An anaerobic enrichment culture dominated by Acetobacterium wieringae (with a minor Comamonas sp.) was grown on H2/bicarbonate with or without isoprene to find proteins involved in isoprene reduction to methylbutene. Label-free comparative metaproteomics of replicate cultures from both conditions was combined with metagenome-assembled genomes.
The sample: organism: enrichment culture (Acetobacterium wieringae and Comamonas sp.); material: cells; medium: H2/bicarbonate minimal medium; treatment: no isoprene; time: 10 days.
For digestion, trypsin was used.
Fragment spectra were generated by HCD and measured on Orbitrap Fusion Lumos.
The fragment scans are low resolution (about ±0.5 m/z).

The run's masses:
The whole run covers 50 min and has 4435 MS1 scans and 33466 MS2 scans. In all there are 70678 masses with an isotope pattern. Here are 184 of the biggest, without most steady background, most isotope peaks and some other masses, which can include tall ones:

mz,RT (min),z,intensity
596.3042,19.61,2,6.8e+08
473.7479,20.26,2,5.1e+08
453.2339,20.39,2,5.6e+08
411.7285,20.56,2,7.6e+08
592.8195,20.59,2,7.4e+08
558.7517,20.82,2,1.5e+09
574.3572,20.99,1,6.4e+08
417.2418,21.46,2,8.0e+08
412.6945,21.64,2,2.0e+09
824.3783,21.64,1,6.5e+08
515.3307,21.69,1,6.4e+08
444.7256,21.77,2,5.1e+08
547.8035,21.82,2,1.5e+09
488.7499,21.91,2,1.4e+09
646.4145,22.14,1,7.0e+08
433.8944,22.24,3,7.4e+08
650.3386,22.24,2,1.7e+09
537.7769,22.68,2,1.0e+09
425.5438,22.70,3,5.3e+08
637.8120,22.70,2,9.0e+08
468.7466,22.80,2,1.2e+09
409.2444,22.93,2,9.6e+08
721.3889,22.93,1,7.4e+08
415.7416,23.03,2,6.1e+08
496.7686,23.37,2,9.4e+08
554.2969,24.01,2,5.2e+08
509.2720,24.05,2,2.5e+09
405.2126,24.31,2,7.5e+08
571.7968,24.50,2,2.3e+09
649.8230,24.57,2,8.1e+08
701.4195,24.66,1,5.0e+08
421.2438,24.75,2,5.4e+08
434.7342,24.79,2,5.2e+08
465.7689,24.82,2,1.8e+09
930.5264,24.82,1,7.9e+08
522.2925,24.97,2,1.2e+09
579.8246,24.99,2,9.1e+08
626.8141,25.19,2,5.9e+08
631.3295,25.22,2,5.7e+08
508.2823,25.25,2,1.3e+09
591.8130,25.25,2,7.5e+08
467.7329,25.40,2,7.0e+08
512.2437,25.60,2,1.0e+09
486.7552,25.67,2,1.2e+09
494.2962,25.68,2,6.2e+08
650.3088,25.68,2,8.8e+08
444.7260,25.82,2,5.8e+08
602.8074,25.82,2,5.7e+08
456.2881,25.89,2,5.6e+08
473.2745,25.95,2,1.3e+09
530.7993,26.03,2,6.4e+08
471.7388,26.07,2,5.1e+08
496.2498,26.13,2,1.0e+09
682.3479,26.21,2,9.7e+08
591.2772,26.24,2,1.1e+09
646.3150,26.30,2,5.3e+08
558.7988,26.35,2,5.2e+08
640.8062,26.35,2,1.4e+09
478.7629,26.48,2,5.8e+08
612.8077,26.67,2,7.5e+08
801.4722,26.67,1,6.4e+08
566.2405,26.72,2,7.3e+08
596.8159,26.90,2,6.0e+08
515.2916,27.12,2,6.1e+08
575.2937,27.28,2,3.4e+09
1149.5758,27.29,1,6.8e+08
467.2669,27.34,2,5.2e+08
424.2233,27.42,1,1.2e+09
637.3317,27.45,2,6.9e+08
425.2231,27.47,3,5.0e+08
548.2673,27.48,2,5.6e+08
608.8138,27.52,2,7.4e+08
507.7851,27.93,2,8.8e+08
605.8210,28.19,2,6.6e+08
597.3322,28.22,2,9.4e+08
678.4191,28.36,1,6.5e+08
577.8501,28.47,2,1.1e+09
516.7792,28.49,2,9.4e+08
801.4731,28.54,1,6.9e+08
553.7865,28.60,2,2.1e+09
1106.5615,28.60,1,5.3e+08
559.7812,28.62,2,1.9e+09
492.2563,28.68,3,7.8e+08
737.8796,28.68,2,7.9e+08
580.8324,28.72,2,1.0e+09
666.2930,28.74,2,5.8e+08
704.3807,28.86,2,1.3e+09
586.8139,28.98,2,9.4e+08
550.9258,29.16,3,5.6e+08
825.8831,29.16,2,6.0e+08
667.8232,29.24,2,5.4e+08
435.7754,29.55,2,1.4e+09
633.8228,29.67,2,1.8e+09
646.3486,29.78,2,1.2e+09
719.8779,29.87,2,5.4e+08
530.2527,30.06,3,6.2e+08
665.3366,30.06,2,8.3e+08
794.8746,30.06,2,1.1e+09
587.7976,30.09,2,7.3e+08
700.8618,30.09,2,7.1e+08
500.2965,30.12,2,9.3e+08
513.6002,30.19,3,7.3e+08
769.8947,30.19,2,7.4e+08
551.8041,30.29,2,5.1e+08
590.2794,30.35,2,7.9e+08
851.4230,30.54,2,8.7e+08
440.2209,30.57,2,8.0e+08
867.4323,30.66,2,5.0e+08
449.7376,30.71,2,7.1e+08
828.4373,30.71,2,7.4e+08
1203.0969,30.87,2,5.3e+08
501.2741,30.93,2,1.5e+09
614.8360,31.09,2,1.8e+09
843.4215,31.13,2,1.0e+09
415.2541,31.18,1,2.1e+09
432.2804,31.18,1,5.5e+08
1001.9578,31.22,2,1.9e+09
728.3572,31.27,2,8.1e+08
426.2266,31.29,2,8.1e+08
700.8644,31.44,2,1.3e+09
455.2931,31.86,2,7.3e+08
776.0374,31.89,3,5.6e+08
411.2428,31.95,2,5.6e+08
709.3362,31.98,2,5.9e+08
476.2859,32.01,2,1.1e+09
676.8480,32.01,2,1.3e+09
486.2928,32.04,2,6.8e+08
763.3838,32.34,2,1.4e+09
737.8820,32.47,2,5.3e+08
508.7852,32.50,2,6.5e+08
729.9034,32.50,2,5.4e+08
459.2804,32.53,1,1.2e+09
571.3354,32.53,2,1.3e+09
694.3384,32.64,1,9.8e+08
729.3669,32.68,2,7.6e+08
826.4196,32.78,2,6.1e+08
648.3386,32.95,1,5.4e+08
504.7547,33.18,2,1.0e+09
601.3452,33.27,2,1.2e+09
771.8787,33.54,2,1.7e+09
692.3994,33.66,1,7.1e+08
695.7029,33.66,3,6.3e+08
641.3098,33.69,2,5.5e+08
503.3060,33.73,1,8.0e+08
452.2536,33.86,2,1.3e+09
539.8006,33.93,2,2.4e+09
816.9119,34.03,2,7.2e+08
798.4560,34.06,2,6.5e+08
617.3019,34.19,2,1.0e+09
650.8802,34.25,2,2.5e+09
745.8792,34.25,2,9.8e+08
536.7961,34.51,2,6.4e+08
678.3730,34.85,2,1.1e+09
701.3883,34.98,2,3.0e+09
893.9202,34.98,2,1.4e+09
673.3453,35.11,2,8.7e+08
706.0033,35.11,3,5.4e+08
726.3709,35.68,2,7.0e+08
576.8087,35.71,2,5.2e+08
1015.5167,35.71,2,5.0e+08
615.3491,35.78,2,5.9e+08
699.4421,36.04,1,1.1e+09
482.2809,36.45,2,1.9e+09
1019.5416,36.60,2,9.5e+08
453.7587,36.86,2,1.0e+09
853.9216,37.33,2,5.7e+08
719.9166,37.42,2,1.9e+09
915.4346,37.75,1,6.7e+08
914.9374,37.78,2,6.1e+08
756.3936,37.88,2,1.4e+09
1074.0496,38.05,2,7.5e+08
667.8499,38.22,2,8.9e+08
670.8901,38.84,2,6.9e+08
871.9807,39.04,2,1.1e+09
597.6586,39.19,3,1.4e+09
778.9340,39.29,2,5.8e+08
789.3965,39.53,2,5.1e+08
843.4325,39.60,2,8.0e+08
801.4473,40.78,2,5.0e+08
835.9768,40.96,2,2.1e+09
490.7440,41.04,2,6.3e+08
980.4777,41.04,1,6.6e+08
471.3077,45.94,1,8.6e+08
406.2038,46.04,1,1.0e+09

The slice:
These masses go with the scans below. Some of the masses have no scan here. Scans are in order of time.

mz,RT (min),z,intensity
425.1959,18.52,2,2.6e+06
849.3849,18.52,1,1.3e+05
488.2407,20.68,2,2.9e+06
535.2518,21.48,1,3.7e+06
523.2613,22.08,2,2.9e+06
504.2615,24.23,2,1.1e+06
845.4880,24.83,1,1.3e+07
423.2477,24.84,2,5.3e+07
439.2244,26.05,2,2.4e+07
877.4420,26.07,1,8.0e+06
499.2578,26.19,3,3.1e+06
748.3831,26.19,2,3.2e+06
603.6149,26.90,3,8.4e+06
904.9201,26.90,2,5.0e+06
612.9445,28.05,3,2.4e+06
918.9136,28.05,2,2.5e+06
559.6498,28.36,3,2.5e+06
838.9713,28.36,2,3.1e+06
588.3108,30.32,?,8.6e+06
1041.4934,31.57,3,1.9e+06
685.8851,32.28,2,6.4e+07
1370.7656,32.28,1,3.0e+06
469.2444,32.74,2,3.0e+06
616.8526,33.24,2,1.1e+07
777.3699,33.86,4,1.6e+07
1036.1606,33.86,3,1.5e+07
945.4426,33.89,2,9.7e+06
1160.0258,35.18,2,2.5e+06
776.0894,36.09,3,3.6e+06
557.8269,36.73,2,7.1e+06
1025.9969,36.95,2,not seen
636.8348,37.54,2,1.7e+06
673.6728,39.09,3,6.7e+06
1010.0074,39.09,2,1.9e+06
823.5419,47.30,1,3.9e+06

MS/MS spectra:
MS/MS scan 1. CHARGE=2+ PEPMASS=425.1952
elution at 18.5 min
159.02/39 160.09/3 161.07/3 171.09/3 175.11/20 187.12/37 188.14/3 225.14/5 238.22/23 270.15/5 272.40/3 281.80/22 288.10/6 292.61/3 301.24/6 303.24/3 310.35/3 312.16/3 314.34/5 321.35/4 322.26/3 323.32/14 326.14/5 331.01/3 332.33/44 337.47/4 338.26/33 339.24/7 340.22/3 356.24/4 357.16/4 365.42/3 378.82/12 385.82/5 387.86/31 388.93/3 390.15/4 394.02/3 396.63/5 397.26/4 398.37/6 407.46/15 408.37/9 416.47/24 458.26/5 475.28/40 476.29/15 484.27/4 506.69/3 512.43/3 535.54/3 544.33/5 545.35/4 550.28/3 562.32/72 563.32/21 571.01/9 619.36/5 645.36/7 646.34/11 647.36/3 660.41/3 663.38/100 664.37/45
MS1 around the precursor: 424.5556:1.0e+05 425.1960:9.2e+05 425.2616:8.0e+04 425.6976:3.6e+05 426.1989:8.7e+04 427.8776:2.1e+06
Labelled peaks: 175.11: y1 +R, 338.26: y2 +Y, 475.28: y3 +H, 562.32: y4 +S, 281.80: y4^2, 663.38: y5 +T, 332.33: y5^2, 187.12: b2 +GE, 288.10: b3 +T, 458.26: y3-NH3, 544.33: y4-H2O, 645.36: y5-H2O, 646.34: y5-NH3, 323.32: y5-H2O^2, 270.15: b3-H2O, 159.02: a2, 416.47: parent-H2O^2, 476.29: y3 M+1, 563.32: y4 M+1, 664.37: y5 M+1
Putative peptide: GETSHYR 99%

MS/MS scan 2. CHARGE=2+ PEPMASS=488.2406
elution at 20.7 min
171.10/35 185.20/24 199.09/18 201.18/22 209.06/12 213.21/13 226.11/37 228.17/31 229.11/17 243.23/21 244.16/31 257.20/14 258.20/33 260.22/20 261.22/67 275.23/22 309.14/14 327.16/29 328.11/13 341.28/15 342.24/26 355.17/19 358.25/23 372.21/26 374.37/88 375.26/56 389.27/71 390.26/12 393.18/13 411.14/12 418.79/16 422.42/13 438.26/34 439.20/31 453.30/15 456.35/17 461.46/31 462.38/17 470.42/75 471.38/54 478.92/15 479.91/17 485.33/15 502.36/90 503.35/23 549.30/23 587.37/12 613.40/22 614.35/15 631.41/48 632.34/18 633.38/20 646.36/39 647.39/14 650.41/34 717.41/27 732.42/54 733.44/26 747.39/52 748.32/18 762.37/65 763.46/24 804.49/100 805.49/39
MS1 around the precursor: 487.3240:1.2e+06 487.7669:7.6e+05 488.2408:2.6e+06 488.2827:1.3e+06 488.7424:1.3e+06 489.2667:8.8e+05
Labelled peaks: 275.23: y2 +QK, 389.27: y3 +N, 502.36: y4 +L, 631.41: y5 +E, 732.42: y6 +T, 244.16: b2 +EN, 587.37: b5 +TEL, 257.20: y2-H2O, 372.21: y3-NH3, 485.33: y4-NH3, 613.40: y5-H2O, 226.11: b2-H2O, 327.16: b3-H2O, 390.26: y3 M+1, 503.35: y4 M+1, 632.34: y5 M+1, 733.44: y6 M+1
Putative peptide: ENTELNQK 90%

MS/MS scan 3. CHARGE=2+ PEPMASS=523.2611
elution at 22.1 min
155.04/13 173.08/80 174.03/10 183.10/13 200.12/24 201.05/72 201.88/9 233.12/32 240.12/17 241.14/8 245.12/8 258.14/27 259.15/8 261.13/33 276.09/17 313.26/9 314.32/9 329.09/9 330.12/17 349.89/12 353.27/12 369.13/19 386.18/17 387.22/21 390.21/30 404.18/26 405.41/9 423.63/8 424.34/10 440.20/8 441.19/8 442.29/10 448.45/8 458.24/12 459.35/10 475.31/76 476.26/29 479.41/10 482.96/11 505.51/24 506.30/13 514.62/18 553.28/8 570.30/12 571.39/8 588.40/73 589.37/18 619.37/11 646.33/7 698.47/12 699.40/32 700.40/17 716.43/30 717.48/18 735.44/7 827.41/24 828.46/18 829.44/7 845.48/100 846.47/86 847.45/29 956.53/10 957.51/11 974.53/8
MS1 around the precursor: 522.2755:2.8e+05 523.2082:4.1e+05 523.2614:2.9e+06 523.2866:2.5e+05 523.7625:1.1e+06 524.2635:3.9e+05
Labelled peaks: 276.09: y2 +EK, 404.18: y3 +Q, 475.31: y4 +A, 588.40: y5 +L, 716.43: y6 +Q, 845.48: y7 +E, 974.53: y8 +E, 201.05: b2 +AE, 330.12: b3 +E, 458.24: b4 +Q, 258.14: y2-H2O, 387.22: y3-NH3, 699.40: y6-NH3, 956.53: y8-H2O, 957.51: y8-NH3, 183.10: b2-H2O, 440.20: b4-H2O, 553.28: b5-H2O, 173.08: a2, 476.26: y4 M+1, 589.37: y5 M+1, 700.40: y6-NH3 M+1
Putative peptide: AEEQLAQEK 99%

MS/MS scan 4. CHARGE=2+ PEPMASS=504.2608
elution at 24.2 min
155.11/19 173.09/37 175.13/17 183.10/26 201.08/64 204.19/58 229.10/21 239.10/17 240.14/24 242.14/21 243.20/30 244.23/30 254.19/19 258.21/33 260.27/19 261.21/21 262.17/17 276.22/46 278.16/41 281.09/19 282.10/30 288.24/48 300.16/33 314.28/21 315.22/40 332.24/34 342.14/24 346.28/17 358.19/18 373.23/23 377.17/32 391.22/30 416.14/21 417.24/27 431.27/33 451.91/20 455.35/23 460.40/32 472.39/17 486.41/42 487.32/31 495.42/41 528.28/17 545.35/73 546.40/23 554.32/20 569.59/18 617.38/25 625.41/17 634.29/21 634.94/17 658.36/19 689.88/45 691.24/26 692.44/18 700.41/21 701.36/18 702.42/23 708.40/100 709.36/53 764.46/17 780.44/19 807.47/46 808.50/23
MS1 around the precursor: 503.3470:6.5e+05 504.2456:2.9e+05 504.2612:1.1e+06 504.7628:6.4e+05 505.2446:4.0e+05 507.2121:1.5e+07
Labelled peaks: 204.19: y2 +KG, 332.24: y3 +Q, 431.27: y4 +V, 545.35: y5 +N, 708.40: y6 +Y, 807.47: y7 +V, 201.08: b2 +EA, 300.16: b3 +V, 314.28: y3-H2O, 528.28: y5-NH3, 183.10: b2-H2O, 282.10: b3-H2O, 658.36: b6-H2O, 173.09: a2, 495.42: parent-H2O^2, 546.40: y5 M+1, 709.36: y6 M+1, 808.50: y7 M+1
Putative peptide: EAVYNVQKG 95%

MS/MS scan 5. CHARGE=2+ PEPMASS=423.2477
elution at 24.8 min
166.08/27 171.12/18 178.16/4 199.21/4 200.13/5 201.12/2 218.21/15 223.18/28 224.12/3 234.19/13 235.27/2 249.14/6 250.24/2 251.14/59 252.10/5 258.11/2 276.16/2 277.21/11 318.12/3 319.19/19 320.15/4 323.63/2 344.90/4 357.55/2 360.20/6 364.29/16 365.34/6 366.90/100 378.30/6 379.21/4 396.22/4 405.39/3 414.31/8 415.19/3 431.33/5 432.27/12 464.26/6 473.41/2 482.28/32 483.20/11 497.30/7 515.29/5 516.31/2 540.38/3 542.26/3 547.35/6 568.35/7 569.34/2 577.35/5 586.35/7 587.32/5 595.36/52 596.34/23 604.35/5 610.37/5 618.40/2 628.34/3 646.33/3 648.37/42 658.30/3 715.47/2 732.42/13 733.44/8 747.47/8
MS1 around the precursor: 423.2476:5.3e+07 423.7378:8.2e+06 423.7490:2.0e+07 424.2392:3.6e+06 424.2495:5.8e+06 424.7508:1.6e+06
Labelled peaks: 218.21: y2 +AK, 319.19: y3 +T, 482.28: y4 +Y, 595.36: y5 +I, 732.42: y6 +H, 366.90: y6^2, 251.14: b2 +IH, 364.29: b3 +I, 628.34: b5 +YT, 200.13: y2-H2O, 464.26: y4-H2O, 577.35: y5-H2O, 234.19: b2-NH3, 610.37: b5-H2O, 223.18: a2, 414.31: parent-H2O^2, 483.20: y4 M+1, 596.34: y5 M+1, 733.44: y6 M+1
Putative peptide: IHIYTAK 99%

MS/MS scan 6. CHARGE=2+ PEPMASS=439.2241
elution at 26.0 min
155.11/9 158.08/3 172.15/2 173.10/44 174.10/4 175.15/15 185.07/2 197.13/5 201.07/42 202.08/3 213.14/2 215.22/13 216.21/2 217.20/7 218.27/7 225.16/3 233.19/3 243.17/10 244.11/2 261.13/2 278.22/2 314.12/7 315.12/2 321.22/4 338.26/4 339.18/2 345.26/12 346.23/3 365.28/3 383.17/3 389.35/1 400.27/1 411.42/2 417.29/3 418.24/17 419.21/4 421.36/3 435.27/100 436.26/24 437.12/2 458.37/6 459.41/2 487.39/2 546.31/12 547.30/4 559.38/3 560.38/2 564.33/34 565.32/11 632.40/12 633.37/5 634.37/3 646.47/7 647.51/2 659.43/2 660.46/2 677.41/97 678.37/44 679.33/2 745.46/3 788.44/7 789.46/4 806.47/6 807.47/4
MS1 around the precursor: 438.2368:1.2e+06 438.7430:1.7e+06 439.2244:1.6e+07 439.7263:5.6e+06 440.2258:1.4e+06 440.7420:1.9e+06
Labelled peaks: 175.15: y1 +R, 338.26: y2 +Y, 435.27: y3 +P, 564.33: y4 +E, 677.41: y5 +L, 806.47: y6 +E, 201.07: b2 +AE, 314.12: b3 +L, 158.08: y1-NH3, 321.22: y2-NH3, 417.29: y3-H2O, 418.24: y3-NH3, 546.31: y4-H2O, 788.44: y6-H2O, 173.10: a2, 419.21: y3-NH3 M+1, 436.26: y3 M+1, 565.32: y4 M+1, 678.37: y5 M+1, 807.47: y6 M+1
Putative peptide: AELEPYR 98%

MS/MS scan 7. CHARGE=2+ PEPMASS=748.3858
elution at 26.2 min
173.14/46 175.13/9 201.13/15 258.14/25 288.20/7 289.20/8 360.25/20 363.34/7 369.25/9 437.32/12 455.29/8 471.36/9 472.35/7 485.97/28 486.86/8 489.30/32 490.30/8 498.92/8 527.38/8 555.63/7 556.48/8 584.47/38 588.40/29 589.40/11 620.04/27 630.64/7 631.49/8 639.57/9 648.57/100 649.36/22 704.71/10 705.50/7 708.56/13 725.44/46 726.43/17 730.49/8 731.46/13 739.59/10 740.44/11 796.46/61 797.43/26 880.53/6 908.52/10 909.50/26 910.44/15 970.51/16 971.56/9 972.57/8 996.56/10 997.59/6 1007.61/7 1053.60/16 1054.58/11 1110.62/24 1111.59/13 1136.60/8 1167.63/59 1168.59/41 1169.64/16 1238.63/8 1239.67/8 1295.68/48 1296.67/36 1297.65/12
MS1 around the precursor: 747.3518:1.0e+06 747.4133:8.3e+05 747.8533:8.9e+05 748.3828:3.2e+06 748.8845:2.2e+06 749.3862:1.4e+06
Labelled peaks: 175.13: y1 +R, 289.20: y3 +GG, 360.25: y4 +A, 489.30: y5 +E, 588.40: y6 +V, 725.44: y7 +H, 796.46: y8 +A, 909.50: y9 +I, 455.29: y9^2, 996.56: y10 +S, 498.92: y10^2, 1053.60: y11 +G, 527.38: y11^2, 1110.62: y12 +G, 1167.63: y13 +G, 584.47: y13^2, 1238.63: y14 +A, 620.04: y14^2, 1295.68: y15 +G, 648.57: y15^2, 201.13: b2 +SI, 258.14: b3 +G, 908.52: b11, 1007.61: b12 +V, 1136.60: b13 +E, 471.36: y5-H2O, 369.25: b5-NH3, 173.14: a2, 880.53: a11, 739.59: parent-H2O^2, 490.30: y5 M+1, 589.40: y6 M+1, 726.43: y7 M+1, 797.43: y8 M+1, 910.44: y9 M+1, 997.59: y10 M+1, 1054.58: y11 M+1, 1111.59: y12 M+1, 1168.59: y13 M+1, 1296.67: y15 M+1
Putative peptide: SIGAGGGSIAHVEAGGR 99%

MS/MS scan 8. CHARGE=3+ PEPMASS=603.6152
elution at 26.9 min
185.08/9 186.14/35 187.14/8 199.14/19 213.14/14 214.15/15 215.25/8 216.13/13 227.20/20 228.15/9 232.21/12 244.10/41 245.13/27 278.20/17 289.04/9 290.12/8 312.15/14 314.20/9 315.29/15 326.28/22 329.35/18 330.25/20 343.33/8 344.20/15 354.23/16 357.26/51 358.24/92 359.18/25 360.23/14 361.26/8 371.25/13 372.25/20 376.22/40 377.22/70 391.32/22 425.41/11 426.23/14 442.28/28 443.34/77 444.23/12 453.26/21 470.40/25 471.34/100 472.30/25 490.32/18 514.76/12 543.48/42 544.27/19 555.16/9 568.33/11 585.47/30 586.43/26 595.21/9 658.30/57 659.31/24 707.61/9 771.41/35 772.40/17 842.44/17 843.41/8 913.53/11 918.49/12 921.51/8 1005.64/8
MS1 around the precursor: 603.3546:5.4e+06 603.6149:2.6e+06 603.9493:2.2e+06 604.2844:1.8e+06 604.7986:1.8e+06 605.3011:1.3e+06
Labelled peaks: 312.15: y2 +HR, 543.48: y5 +GSS, 658.30: y6 +N[+0.9840], 771.41: y7 +I, 842.44: y8 +A, 913.53: y9 +A, 214.15: b2 +NV, 377.22: b3 +Y, 186.14: a2, 659.31: y6 M+1, 772.40: y7 M+1, 843.41: y8 M+1
Putative peptide: NVYQNYNAAIN[+0.9840]GSSHR 90%

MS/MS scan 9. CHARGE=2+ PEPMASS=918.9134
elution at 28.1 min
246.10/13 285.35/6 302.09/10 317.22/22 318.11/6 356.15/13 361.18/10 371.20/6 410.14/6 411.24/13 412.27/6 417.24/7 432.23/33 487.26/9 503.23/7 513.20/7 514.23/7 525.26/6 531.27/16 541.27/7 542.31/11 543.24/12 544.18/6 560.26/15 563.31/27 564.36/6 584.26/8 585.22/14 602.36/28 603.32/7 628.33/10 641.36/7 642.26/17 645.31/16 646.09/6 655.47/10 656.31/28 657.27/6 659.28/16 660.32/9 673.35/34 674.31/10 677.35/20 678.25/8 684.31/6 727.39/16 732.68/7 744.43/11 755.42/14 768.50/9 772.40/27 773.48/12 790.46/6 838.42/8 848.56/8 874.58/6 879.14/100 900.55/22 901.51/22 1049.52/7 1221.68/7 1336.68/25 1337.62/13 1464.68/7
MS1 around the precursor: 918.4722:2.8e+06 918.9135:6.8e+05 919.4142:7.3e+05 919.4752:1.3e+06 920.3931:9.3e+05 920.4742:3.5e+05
Labelled peaks: 503.23: y4, 560.26: y5 +G, 790.46: y7 +TE, 1049.52: y10 +MAG, 525.26: y10^2, 1221.68: y12 +GD, 1336.68: y13 +N[+0.9840], 1464.68: y14 +K, 768.50: y15^2 +A, 302.09: b2 +DW, 673.35: b6, 542.31: y5-H2O, 543.24: y5-NH3, 772.40: y7-H2O, 900.55: y9-H2O, 602.36: y12-H2O^2, 655.47: b6-H2O, 656.31: b6-NH3, 645.31: a6, 901.51: y9-NH3 or b8-H2O, 544.18: y5-NH3 M+1, 657.27: b6-NH3 M+1, 674.31: b6 M+1, 773.48: y7-H2O M+1, 1337.62: y13 M+1
Putative peptide: DWAKN[+0.9840]GDMAGTEGQSLR 98%

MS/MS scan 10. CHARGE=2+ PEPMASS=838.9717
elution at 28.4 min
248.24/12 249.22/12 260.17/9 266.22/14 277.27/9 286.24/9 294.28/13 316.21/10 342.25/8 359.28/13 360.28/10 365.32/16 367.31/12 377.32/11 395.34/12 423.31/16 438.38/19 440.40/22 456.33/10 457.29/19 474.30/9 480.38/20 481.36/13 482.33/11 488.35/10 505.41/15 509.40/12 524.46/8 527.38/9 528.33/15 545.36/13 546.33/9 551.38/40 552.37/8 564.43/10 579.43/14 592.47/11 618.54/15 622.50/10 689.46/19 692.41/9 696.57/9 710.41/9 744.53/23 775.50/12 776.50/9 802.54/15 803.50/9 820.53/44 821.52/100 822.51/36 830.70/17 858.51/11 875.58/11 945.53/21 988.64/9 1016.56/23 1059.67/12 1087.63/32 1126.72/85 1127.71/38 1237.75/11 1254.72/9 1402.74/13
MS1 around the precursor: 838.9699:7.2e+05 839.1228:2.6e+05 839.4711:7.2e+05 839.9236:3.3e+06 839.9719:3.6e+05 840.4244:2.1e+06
Labelled peaks: 248.24: y2 +TK, 377.32: y3 +E, 505.41: y4 +Q, 618.54: y5 +I, 689.46: y6 +A, 802.54: y7 +I, 1126.72: y10 +PQV, 1254.72: y11 +Q, 696.57: y12^2 +H, 286.24: b3 +IAT, 423.31: b4 +H, 551.38: b5 +Q, 875.58: b8 +PQV, 988.64: b9 +I, 1059.67: b10 +A, 359.28: y3-H2O, 488.35: y4-NH3, 1237.75: y11-NH3, 858.51: b8-NH3, 395.34: a4, 552.37: b5 M+1, 803.50: y7 M+1, 1127.71: y10 M+1
Putative peptide: IATHQPQVIAIQETK 99%

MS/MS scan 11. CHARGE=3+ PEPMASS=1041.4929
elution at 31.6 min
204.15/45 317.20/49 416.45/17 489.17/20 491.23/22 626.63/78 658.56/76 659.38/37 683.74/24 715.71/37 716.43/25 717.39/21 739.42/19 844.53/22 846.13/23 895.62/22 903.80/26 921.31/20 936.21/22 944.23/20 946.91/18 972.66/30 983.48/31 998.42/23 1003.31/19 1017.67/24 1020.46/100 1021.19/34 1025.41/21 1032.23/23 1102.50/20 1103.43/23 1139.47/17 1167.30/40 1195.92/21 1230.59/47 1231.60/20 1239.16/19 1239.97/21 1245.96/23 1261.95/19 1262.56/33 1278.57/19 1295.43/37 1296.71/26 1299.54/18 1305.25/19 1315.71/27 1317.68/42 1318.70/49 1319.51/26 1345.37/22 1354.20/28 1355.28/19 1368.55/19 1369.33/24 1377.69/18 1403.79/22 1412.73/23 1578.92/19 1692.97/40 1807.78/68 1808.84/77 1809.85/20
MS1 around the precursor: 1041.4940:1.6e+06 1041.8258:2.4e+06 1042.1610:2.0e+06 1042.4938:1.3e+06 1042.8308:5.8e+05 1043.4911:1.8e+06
Labelled peaks: 204.15: y2 +GK, 317.20: y3 +L, 416.45: y4 +V, 715.71: y7 +DIA, 844.53: y8 +E, 972.66: y9 +K, 1315.71: y12 +PVM[+15.9949], 658.56: y12^2, 903.80: y16^2, 946.91: y17^2 +S, 1368.55: y24^2, 1003.31: y27^3 +AIS, 1102.50: b10, 1230.59: b11 +Q, 1317.68: b12 +S, 1692.97: b15 +PYD, 1807.78: b16 +D, 1261.95: b22^2, 1318.70: b23^2 +I, 1354.20: b24^2 +A, 1403.79: b25^2 +V, 846.13: y15-H2O^2, 1299.54: b12-H2O, 895.62: b16-H2O^2, 944.23: b17-H2O^2, 1345.37: b24-H2O^2, 1231.60: b11 M+1, 1808.84: b16 M+1
Putative peptide: DAISESDRNNQSPYDDPVM[+15.9949]KEDIAVLGK 99%

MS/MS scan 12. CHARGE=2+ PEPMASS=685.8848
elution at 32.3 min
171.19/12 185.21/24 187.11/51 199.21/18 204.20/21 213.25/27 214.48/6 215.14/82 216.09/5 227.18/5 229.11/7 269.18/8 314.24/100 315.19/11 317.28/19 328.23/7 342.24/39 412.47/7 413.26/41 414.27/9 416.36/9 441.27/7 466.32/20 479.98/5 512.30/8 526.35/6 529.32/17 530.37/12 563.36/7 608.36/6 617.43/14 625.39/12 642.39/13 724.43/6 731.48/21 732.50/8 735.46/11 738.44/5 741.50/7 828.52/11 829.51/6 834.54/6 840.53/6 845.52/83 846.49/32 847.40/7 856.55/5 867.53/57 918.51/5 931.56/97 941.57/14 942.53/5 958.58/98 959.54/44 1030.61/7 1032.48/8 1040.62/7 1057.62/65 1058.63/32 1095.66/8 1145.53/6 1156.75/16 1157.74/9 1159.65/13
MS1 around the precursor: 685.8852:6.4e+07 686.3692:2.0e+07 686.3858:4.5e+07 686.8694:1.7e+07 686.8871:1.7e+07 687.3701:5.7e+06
Labelled peaks: 204.20: y2 +GK, 317.28: y3 +L, 416.36: y4 +V, 530.37: y5 +N, 617.43: y6 +S, 731.48: y7 +N, 845.52: y8 +N, 958.58: y9 +I, 479.98: y9^2, 1057.62: y10 +V, 529.32: y10^2, 1156.75: y11 +V, 215.14: b2 +DV, 314.24: b3 +V, 413.26: b4 +V, 526.35: b5 +I, 512.30: y5-H2O, 828.52: y8-NH3, 941.57: y9-NH3, 1040.62: y10-NH3, 187.11: a2, 414.27: b4 M+1, 732.50: y7 M+1, 829.51: y8-NH3 M+1, 846.49: y8 M+1, 942.53: y9-NH3 M+1, 959.54: y9 M+1, 1058.63: y10 M+1, 1157.74: y11 M+1
Putative peptide: DVVVINNSNVLGK 99%

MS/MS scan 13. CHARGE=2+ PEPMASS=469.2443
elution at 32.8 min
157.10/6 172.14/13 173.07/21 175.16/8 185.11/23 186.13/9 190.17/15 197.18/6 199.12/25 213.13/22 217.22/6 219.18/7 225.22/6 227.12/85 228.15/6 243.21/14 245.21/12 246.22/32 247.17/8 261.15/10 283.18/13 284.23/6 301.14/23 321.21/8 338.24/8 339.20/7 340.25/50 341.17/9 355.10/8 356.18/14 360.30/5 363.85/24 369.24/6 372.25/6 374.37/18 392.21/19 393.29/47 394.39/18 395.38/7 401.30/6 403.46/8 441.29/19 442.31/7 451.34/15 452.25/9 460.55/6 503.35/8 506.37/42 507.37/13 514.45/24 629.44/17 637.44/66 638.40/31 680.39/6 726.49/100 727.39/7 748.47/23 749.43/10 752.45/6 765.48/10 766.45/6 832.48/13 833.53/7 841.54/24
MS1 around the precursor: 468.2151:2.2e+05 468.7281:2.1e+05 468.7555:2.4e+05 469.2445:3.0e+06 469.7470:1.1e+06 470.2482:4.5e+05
Labelled peaks: 246.22: y2 +VK, 393.29: y3 +F, 506.37: y4 +L, 637.44: y5 +M, 765.48: y6 +Q, 173.07: b2 +DG, 301.14: b3 +Q, 748.47: y6-NH3, 283.18: b3-H2O, 394.39: y3 M+1, 507.37: y4 M+1, 638.40: y5 M+1, 749.43: y6-NH3 M+1, 766.45: y6 M+1
Putative peptide: DGQMLFVK 90%

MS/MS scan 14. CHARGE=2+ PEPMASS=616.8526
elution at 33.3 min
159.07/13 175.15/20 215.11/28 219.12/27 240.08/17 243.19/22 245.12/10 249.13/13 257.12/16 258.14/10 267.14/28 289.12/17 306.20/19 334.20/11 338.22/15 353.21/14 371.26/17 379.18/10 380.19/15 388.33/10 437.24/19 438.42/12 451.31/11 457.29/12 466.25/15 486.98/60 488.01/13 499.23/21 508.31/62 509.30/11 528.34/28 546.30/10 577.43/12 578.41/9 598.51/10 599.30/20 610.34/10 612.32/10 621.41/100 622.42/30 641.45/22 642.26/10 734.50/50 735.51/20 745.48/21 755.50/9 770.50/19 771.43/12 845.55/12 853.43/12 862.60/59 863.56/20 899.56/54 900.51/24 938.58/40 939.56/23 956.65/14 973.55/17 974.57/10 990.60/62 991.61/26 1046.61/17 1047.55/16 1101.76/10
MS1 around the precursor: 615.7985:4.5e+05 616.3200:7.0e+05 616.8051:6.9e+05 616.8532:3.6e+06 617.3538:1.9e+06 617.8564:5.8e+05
Labelled peaks: 175.15: y1 +R, 338.22: y2 +Y, 437.24: y3 +V, 508.31: y4 +A, 621.41: y5 +L, 734.50: y6 +I, 862.60: y7 +Q, 990.60: y8 +Q, 243.19: b2 +LE, 371.26: b3 +Q, 499.23: b4 +Q, 612.32: b5 +I, 845.55: y7-NH3, 973.55: y8-NH3, 353.21: b3-H2O, 215.11: a2, 509.30: y4 M+1, 622.42: y5 M+1, 735.51: y6 M+1, 863.56: y7 M+1, 974.57: y8-NH3 M+1, 991.61: y8 M+1
Putative peptide: LEQQILAVYR 99%

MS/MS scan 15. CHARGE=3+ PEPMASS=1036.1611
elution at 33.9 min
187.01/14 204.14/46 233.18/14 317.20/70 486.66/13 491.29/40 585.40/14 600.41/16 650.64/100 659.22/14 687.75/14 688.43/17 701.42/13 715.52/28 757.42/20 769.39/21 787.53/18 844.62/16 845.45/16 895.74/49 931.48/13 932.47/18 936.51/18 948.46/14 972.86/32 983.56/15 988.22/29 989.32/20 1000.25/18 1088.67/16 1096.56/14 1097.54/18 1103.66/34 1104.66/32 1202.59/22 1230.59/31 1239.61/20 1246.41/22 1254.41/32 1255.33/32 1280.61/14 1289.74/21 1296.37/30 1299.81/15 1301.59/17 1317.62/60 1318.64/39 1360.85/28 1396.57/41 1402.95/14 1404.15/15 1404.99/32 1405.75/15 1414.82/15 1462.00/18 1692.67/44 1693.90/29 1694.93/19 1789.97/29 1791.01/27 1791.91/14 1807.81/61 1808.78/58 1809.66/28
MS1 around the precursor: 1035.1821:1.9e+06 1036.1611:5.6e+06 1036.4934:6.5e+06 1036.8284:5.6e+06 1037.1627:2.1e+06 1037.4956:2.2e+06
Relative to scan 11, this peptide measures about 16.00 Da lighter. Recurring here: that scan's b11, b12, b15, b16, y2, y3, y7 and y8. Moved by the same mass, divided by the ion's charge: scan 11's b22^2 to 1254.41, y12 to 1299.81, y12^2 to 650.64, y16^2 to 895.74, y24^2 to 1360.85.
Labelled peaks: 204.14: y2 +GK, 317.20: y3 +L, 600.41: y6 +IAV, 715.52: y7 +D, 844.62: y8 +E, 1103.66: y10 +MK, 1299.81: y12 +PV, 650.64: y12^2, 1414.82: y13 +D, 1789.97: y16 +PYD, 895.74: y16^2, 1296.37: y23^2, 1360.85: y24^2 +E, 1404.15: y25^2 +S, 936.51: y25^3, 1230.59: b11, 1317.62: b12 +S, 659.22: b12^2, 1692.67: b15 +PYD, 1807.81: b16 +D, 1254.41: b22^2, 1396.57: b13-H2O, 1301.59: b23-H2O^2, 1202.59: a11 or y11, 1318.64: b12 M+1, 1791.01: y16 M+1, 1808.78: b16 M+1
Putative peptide: DAISESDRNNQSPYDDPVMKEDIAVLGK 99%

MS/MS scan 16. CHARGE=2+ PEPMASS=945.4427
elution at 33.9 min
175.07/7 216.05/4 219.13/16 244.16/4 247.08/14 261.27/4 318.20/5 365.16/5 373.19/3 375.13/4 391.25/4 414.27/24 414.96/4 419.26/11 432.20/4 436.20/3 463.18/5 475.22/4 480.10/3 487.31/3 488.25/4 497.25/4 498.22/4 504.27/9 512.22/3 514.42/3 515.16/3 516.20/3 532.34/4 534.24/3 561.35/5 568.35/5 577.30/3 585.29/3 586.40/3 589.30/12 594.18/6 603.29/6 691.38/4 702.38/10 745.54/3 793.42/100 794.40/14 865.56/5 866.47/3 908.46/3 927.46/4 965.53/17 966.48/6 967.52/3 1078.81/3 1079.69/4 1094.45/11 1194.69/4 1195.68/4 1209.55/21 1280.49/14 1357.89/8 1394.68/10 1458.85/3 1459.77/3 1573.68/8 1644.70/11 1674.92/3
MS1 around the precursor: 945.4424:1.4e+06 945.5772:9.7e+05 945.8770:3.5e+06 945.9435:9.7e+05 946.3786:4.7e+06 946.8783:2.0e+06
Labelled peaks: 261.27: y2 +NK, 375.13: y3 +N, 504.27: y4 +E, 603.29: y5 +V, 702.38: y6 +V, 865.56: y7 +Y, 1079.69: y9 +LT, 1194.69: y10 +D, 1458.85: y12 +TY, 1674.92: y14 +DT, 216.05: b2 +NT, 432.20: b4 +DT, 244.16: y2-NH3, 487.31: y4-NH3, 585.29: y5-H2O, 414.27: b4-H2O, 515.16: b5-H2O, 793.42: b7-H2O, 794.40: b7-H2O M+1, 866.47: y7 M+1, 1459.77: y12 M+1
Putative peptide: NTDTTYDLTYVVENNK 99%

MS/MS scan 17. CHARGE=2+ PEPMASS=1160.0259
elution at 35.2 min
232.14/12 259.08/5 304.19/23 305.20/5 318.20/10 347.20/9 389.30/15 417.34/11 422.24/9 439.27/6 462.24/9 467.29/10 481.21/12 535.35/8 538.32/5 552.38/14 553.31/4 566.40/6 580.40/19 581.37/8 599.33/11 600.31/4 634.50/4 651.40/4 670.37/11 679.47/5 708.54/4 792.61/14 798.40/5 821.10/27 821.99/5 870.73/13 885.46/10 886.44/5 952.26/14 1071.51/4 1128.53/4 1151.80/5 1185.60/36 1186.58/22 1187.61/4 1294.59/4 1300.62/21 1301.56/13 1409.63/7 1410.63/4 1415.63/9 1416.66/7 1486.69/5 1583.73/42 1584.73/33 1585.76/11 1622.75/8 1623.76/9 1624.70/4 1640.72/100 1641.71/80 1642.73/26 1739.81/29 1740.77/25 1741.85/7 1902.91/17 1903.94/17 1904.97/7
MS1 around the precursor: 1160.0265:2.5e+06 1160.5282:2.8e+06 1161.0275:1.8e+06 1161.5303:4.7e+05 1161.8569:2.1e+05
Labelled peaks: 232.14: y2 +GR, 347.20: y3 +N[+0.9840], 462.24: y4 +D, 599.33: y5 +H, 670.37: y6 +A, 798.40: y7 +Q, 885.46: y8 +S, 1071.51: y9 +W, 1128.53: y10 +G, 1185.60: y11 +G, 1300.62: y12 +D, 1415.63: y13 +D, 1486.69: y14 +A, 1583.73: y15 +P, 792.61: y15^2, 1640.72: y16 +G, 821.10: y16^2, 1739.81: y17 +V, 870.73: y17^2, 1902.91: y18 +Y, 952.26: y18^2, 304.19: b3 +VGF, 417.34: b4 +I, 580.40: b5 +Y, 679.47: b6 +V, 1622.75: y16-H2O, 389.30: a4, 552.38: a5, 651.40: a6, 600.31: y5 M+1, 886.44: y8 M+1, 1186.58: y11 M+1, 1301.56: y12 M+1, 1584.73: y15 M+1, 1641.71: y16 M+1, 1740.77: y17 M+1, 1903.94: y18 M+1
Putative peptide: VGFIYVGPADDGGWSQAHDN[+0.9840]GR 98%

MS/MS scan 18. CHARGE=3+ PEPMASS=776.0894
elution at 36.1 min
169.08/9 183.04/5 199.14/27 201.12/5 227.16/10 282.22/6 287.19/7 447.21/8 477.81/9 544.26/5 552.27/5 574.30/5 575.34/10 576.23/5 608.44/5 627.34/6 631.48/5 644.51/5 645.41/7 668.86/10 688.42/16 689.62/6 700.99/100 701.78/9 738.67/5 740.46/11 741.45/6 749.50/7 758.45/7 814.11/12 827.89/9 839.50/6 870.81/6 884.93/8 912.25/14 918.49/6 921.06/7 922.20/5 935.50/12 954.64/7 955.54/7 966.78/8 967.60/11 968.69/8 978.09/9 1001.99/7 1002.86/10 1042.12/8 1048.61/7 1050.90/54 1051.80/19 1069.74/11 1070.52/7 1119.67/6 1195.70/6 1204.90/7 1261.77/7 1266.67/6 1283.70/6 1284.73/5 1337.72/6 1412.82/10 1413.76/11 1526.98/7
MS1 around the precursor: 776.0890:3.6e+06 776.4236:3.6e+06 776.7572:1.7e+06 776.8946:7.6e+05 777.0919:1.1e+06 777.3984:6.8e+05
Labelled peaks: 740.46: y6, 839.50: y7 +V, 954.64: y8 +D, 477.81: y8^2, 1069.74: y9 +D, 1283.70: y11 +TL, 1412.82: y12 +E, 827.89: y14^2 +KI, 552.27: y14^3, 884.93: y15^2 +D, 966.78: y16^2 +Y, 1001.99: y17^2 +A, 1050.90: y18^2 +P, 700.99: y18^3, 738.67: y19^3 +L, 227.16: b2 +IL, 575.34: b15^3, 1266.67: y11-NH3, 199.14: a2, 741.45: y6 M+1, 1284.73: y11 M+1, 1413.76: y12 M+1
Putative peptide: ILPAYDKIETLDDVHELTLK 99%

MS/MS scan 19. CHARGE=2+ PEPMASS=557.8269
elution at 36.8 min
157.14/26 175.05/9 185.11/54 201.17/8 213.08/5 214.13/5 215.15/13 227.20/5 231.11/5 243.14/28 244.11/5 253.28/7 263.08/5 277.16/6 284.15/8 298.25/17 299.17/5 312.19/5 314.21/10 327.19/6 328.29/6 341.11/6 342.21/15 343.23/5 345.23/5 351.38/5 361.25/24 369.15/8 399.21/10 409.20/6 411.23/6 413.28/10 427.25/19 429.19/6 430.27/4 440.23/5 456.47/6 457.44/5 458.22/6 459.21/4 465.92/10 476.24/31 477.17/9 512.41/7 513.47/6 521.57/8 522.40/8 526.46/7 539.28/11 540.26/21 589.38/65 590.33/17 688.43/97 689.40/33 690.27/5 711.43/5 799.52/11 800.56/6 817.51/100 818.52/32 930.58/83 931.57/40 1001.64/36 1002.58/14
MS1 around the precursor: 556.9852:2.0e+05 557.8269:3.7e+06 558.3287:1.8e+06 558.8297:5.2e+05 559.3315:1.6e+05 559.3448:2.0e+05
Labelled peaks: 175.05: y1 +R, 361.25: y3 +SV, 476.24: y4 +D, 589.38: y5 +L, 688.43: y6 +V, 817.51: y7 +E, 930.58: y8 +L, 465.92: y8^2, 1001.64: y9 +A, 185.11: b2 +LA, 298.25: b3 +L, 427.25: b4 +E, 526.46: b5 +V, 458.22: y4-H2O, 799.52: y7-H2O, 399.21: a4, 157.14: a2 or y1-H2O, 477.17: y4 M+1, 590.33: y5 M+1, 689.40: y6 M+1, 800.56: y7-H2O M+1, 818.52: y7 M+1, 931.57: y8 M+1, 1002.58: y9 M+1
Putative peptide: LALEVLDSVR 99%

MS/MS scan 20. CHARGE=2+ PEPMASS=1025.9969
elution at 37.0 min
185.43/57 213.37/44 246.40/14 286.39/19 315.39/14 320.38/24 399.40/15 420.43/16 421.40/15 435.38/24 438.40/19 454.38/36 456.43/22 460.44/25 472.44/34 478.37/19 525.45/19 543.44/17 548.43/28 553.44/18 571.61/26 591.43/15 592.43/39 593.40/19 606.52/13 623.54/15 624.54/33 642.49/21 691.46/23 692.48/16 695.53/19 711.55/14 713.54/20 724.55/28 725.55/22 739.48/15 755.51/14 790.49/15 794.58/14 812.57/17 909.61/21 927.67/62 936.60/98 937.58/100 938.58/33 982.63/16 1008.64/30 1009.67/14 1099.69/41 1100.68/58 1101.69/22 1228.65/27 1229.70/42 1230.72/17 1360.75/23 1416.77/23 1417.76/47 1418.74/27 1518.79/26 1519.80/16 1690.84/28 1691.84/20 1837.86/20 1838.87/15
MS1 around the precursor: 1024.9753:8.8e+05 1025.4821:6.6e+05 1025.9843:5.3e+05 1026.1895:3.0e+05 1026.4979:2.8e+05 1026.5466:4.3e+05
Labelled peaks: nothing assigned
Putative peptide: none found

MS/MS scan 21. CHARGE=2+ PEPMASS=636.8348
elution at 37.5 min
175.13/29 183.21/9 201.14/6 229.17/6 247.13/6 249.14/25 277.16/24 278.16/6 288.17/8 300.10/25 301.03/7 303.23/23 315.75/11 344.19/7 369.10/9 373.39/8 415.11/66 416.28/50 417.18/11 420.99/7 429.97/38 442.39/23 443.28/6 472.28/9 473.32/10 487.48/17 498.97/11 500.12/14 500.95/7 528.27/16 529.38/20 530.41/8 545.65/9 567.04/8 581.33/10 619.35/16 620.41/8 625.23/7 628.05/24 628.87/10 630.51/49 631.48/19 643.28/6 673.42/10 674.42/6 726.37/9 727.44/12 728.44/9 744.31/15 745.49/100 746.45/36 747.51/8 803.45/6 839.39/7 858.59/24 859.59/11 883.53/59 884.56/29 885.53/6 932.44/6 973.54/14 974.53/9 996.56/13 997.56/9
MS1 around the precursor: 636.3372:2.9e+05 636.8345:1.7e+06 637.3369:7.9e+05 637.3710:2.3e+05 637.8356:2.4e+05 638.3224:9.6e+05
Labelled peaks: 175.13: y1 +R, 303.23: y2 +K, 529.38: y4 +IL, 630.51: y5 +T, 315.75: y5^2, 745.49: y6 +D, 373.39: y6^2, 858.59: y7 +L, 429.97: y7^2, 973.54: y8 +D, 487.48: y8^2, 581.33: y10^2 +GM, 300.10: b3 +[-17.0265]-QGM, 415.11: b4 +D, 528.27: b5 +L, 643.28: b6 +D, 744.31: b7 +T, 727.44: y6-H2O, 625.23: b6-H2O, 726.37: b7-H2O, 839.39: b8-H2O, 628.05: parent-H2O^2, 530.41: y4 M+1, 631.48: y5 M+1, 746.45: y6 M+1, 859.59: y7 M+1, 974.53: y8 M+1
Putative peptide: [-17.0265]-QGMDLDTILKR 99%

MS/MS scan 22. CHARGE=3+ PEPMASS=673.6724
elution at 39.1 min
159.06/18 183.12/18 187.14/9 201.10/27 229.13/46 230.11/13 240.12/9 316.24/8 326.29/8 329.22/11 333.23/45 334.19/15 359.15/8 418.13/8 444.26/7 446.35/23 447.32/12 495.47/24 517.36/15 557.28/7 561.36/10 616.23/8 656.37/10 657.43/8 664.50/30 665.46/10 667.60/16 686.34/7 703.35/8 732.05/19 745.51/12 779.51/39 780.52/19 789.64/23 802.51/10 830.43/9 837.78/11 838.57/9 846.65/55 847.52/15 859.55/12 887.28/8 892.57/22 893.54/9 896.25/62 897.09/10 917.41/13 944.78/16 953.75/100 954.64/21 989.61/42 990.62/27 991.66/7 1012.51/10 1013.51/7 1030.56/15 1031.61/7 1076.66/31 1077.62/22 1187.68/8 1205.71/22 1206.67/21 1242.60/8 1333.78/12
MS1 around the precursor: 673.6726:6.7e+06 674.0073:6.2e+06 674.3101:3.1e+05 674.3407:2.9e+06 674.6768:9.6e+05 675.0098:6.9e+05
Labelled peaks: 333.23: y2 +WK, 446.35: y3 +L, 517.36: y4 +A, 664.50: y5 +F, 779.51: y6 +D, 892.57: y7 +L, 989.61: y8 +P, 495.47: y8^2, 1076.66: y9 +S, 1205.71: y10 +E, 1333.78: y11 +K, 667.60: y11^2, 732.05: y12^2 +E, 789.64: y13^2 +D, 846.65: y14^2 +N, 896.25: y15^2 +V, 953.75: y16^2 +D, 229.13: b2 +ID, 557.28: b5 +VND, 686.34: b6 +E, 1030.56: b9 +KES, 316.24: y2-NH3, 1187.68: y10-H2O, 1012.51: b9-H2O, 201.10: a2, 159.06: W immonium, 665.46: y5 M+1, 780.52: y6 M+1, 893.54: y7 M+1, 990.62: y8 M+1, 1031.61: b9 M+1, 1077.62: y9 M+1, 1206.67: y10 M+1
Putative peptide: IDVNDEKESPLDFALWK 99%

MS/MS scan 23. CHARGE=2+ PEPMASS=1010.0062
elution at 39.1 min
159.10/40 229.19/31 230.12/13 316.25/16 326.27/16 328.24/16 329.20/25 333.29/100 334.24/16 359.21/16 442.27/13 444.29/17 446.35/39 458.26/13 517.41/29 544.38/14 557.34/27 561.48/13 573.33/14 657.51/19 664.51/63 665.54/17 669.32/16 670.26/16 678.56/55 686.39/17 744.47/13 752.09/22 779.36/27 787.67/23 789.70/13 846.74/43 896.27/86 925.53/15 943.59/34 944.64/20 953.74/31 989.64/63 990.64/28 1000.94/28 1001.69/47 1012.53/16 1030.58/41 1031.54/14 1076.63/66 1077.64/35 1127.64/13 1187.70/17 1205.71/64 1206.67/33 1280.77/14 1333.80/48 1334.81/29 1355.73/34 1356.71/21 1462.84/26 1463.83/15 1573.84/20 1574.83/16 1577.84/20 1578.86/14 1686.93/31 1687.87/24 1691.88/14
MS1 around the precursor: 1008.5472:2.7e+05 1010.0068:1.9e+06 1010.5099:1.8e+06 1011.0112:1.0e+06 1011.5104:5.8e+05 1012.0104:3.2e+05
Same neutral mass as scan 22, at another charge and at about the same time. Shared peaks include that scan's y8, y9, y10, y11, y13^2, y14^2, y15^2 and y16^2.
Labelled peaks: 333.29: y2 +WK, 446.35: y3 +L, 517.41: y4 +A, 664.51: y5 +F, 779.36: y6 +D, 989.64: y8 +PL, 1076.63: y9 +S, 1205.71: y10 +E, 1333.80: y11 +K, 1462.84: y12 +E, 1577.84: y13 +D, 789.70: y13^2, 1691.88: y14 +N, 846.74: y14^2, 896.27: y15^2 +V, 953.74: y16^2 +D, 229.19: b2 +ID, 328.24: b3 +V, 442.27: b4 +N, 557.34: b5 +D, 686.39: b6 +E, 943.59: b8 +KE, 1030.58: b9 +S, 1127.64: b10 +P, 1355.73: b12 +LD, 678.56: b12^2, 752.09: b13^2 +F, 1573.84: b14 +A, 787.67: b14^2, 1686.93: b15 +L, 316.25: y2-NH3, 1187.70: y10-H2O, 669.32: b6-NH3, 925.53: b8-H2O, 1012.53: b9-H2O, 1000.94: parent-H2O^2, 159.10: W immonium, 665.54: y5 M+1, 944.64: b8 M+1, 990.64: y8 M+1, 1031.54: b9 M+1, 1077.64: y9 M+1, 1206.67: y10 M+1, 1334.81: y11 M+1, 1356.71: b12 M+1, 1463.83: y12 M+1, 1574.83: b14 M+1, 1578.86: y13 M+1, 1687.87: b15 M+1
Putative peptide: IDVNDEKESPLDFALWK 99%

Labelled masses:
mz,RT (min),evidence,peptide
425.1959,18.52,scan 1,GETSHYR
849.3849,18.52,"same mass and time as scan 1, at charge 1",GETSHYR
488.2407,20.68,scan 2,ENTELNQK
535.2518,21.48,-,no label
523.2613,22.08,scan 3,AEEQLAQEK
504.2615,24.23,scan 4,EAVYNVQKG
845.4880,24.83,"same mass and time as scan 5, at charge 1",IHIYTAK
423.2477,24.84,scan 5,IHIYTAK
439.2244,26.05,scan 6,AELEPYR
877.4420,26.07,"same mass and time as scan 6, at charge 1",AELEPYR
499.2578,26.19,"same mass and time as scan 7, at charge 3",SIGAGGGSIAHVEAGGR
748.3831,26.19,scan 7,SIGAGGGSIAHVEAGGR
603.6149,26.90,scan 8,NVYQNYNAAIN[+0.9840]GSSHR
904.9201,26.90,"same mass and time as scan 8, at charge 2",NVYQNYNAAIN[+0.9840]GSSHR
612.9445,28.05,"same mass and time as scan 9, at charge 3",DWAKN[+0.9840]GDMAGTEGQSLR
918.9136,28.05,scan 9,DWAKN[+0.9840]GDMAGTEGQSLR
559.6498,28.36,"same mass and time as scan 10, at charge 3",IATHQPQVIAIQETK
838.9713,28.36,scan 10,IATHQPQVIAIQETK
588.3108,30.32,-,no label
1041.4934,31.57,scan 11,DAISESDRNNQSPYDDPVM[+15.9949]KEDIAVLGK
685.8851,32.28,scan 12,DVVVINNSNVLGK
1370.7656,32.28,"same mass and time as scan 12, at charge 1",DVVVINNSNVLGK
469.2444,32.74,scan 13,DGQMLFVK
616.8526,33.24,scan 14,LEQQILAVYR
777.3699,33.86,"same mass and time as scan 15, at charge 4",DAISESDRNNQSPYDDPVMKEDIAVLGK
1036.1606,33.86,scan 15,DAISESDRNNQSPYDDPVMKEDIAVLGK
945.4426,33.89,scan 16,NTDTTYDLTYVVENNK
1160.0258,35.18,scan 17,VGFIYVGPADDGGWSQAHDN[+0.9840]GR
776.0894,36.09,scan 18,ILPAYDKIETLDDVHELTLK
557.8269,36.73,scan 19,LALEVLDSVR
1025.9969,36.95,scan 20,no label
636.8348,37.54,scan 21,[-17.0265]-QGMDLDTILKR
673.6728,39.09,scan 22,IDVNDEKESPLDFALWK
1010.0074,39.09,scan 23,IDVNDEKESPLDFALWK
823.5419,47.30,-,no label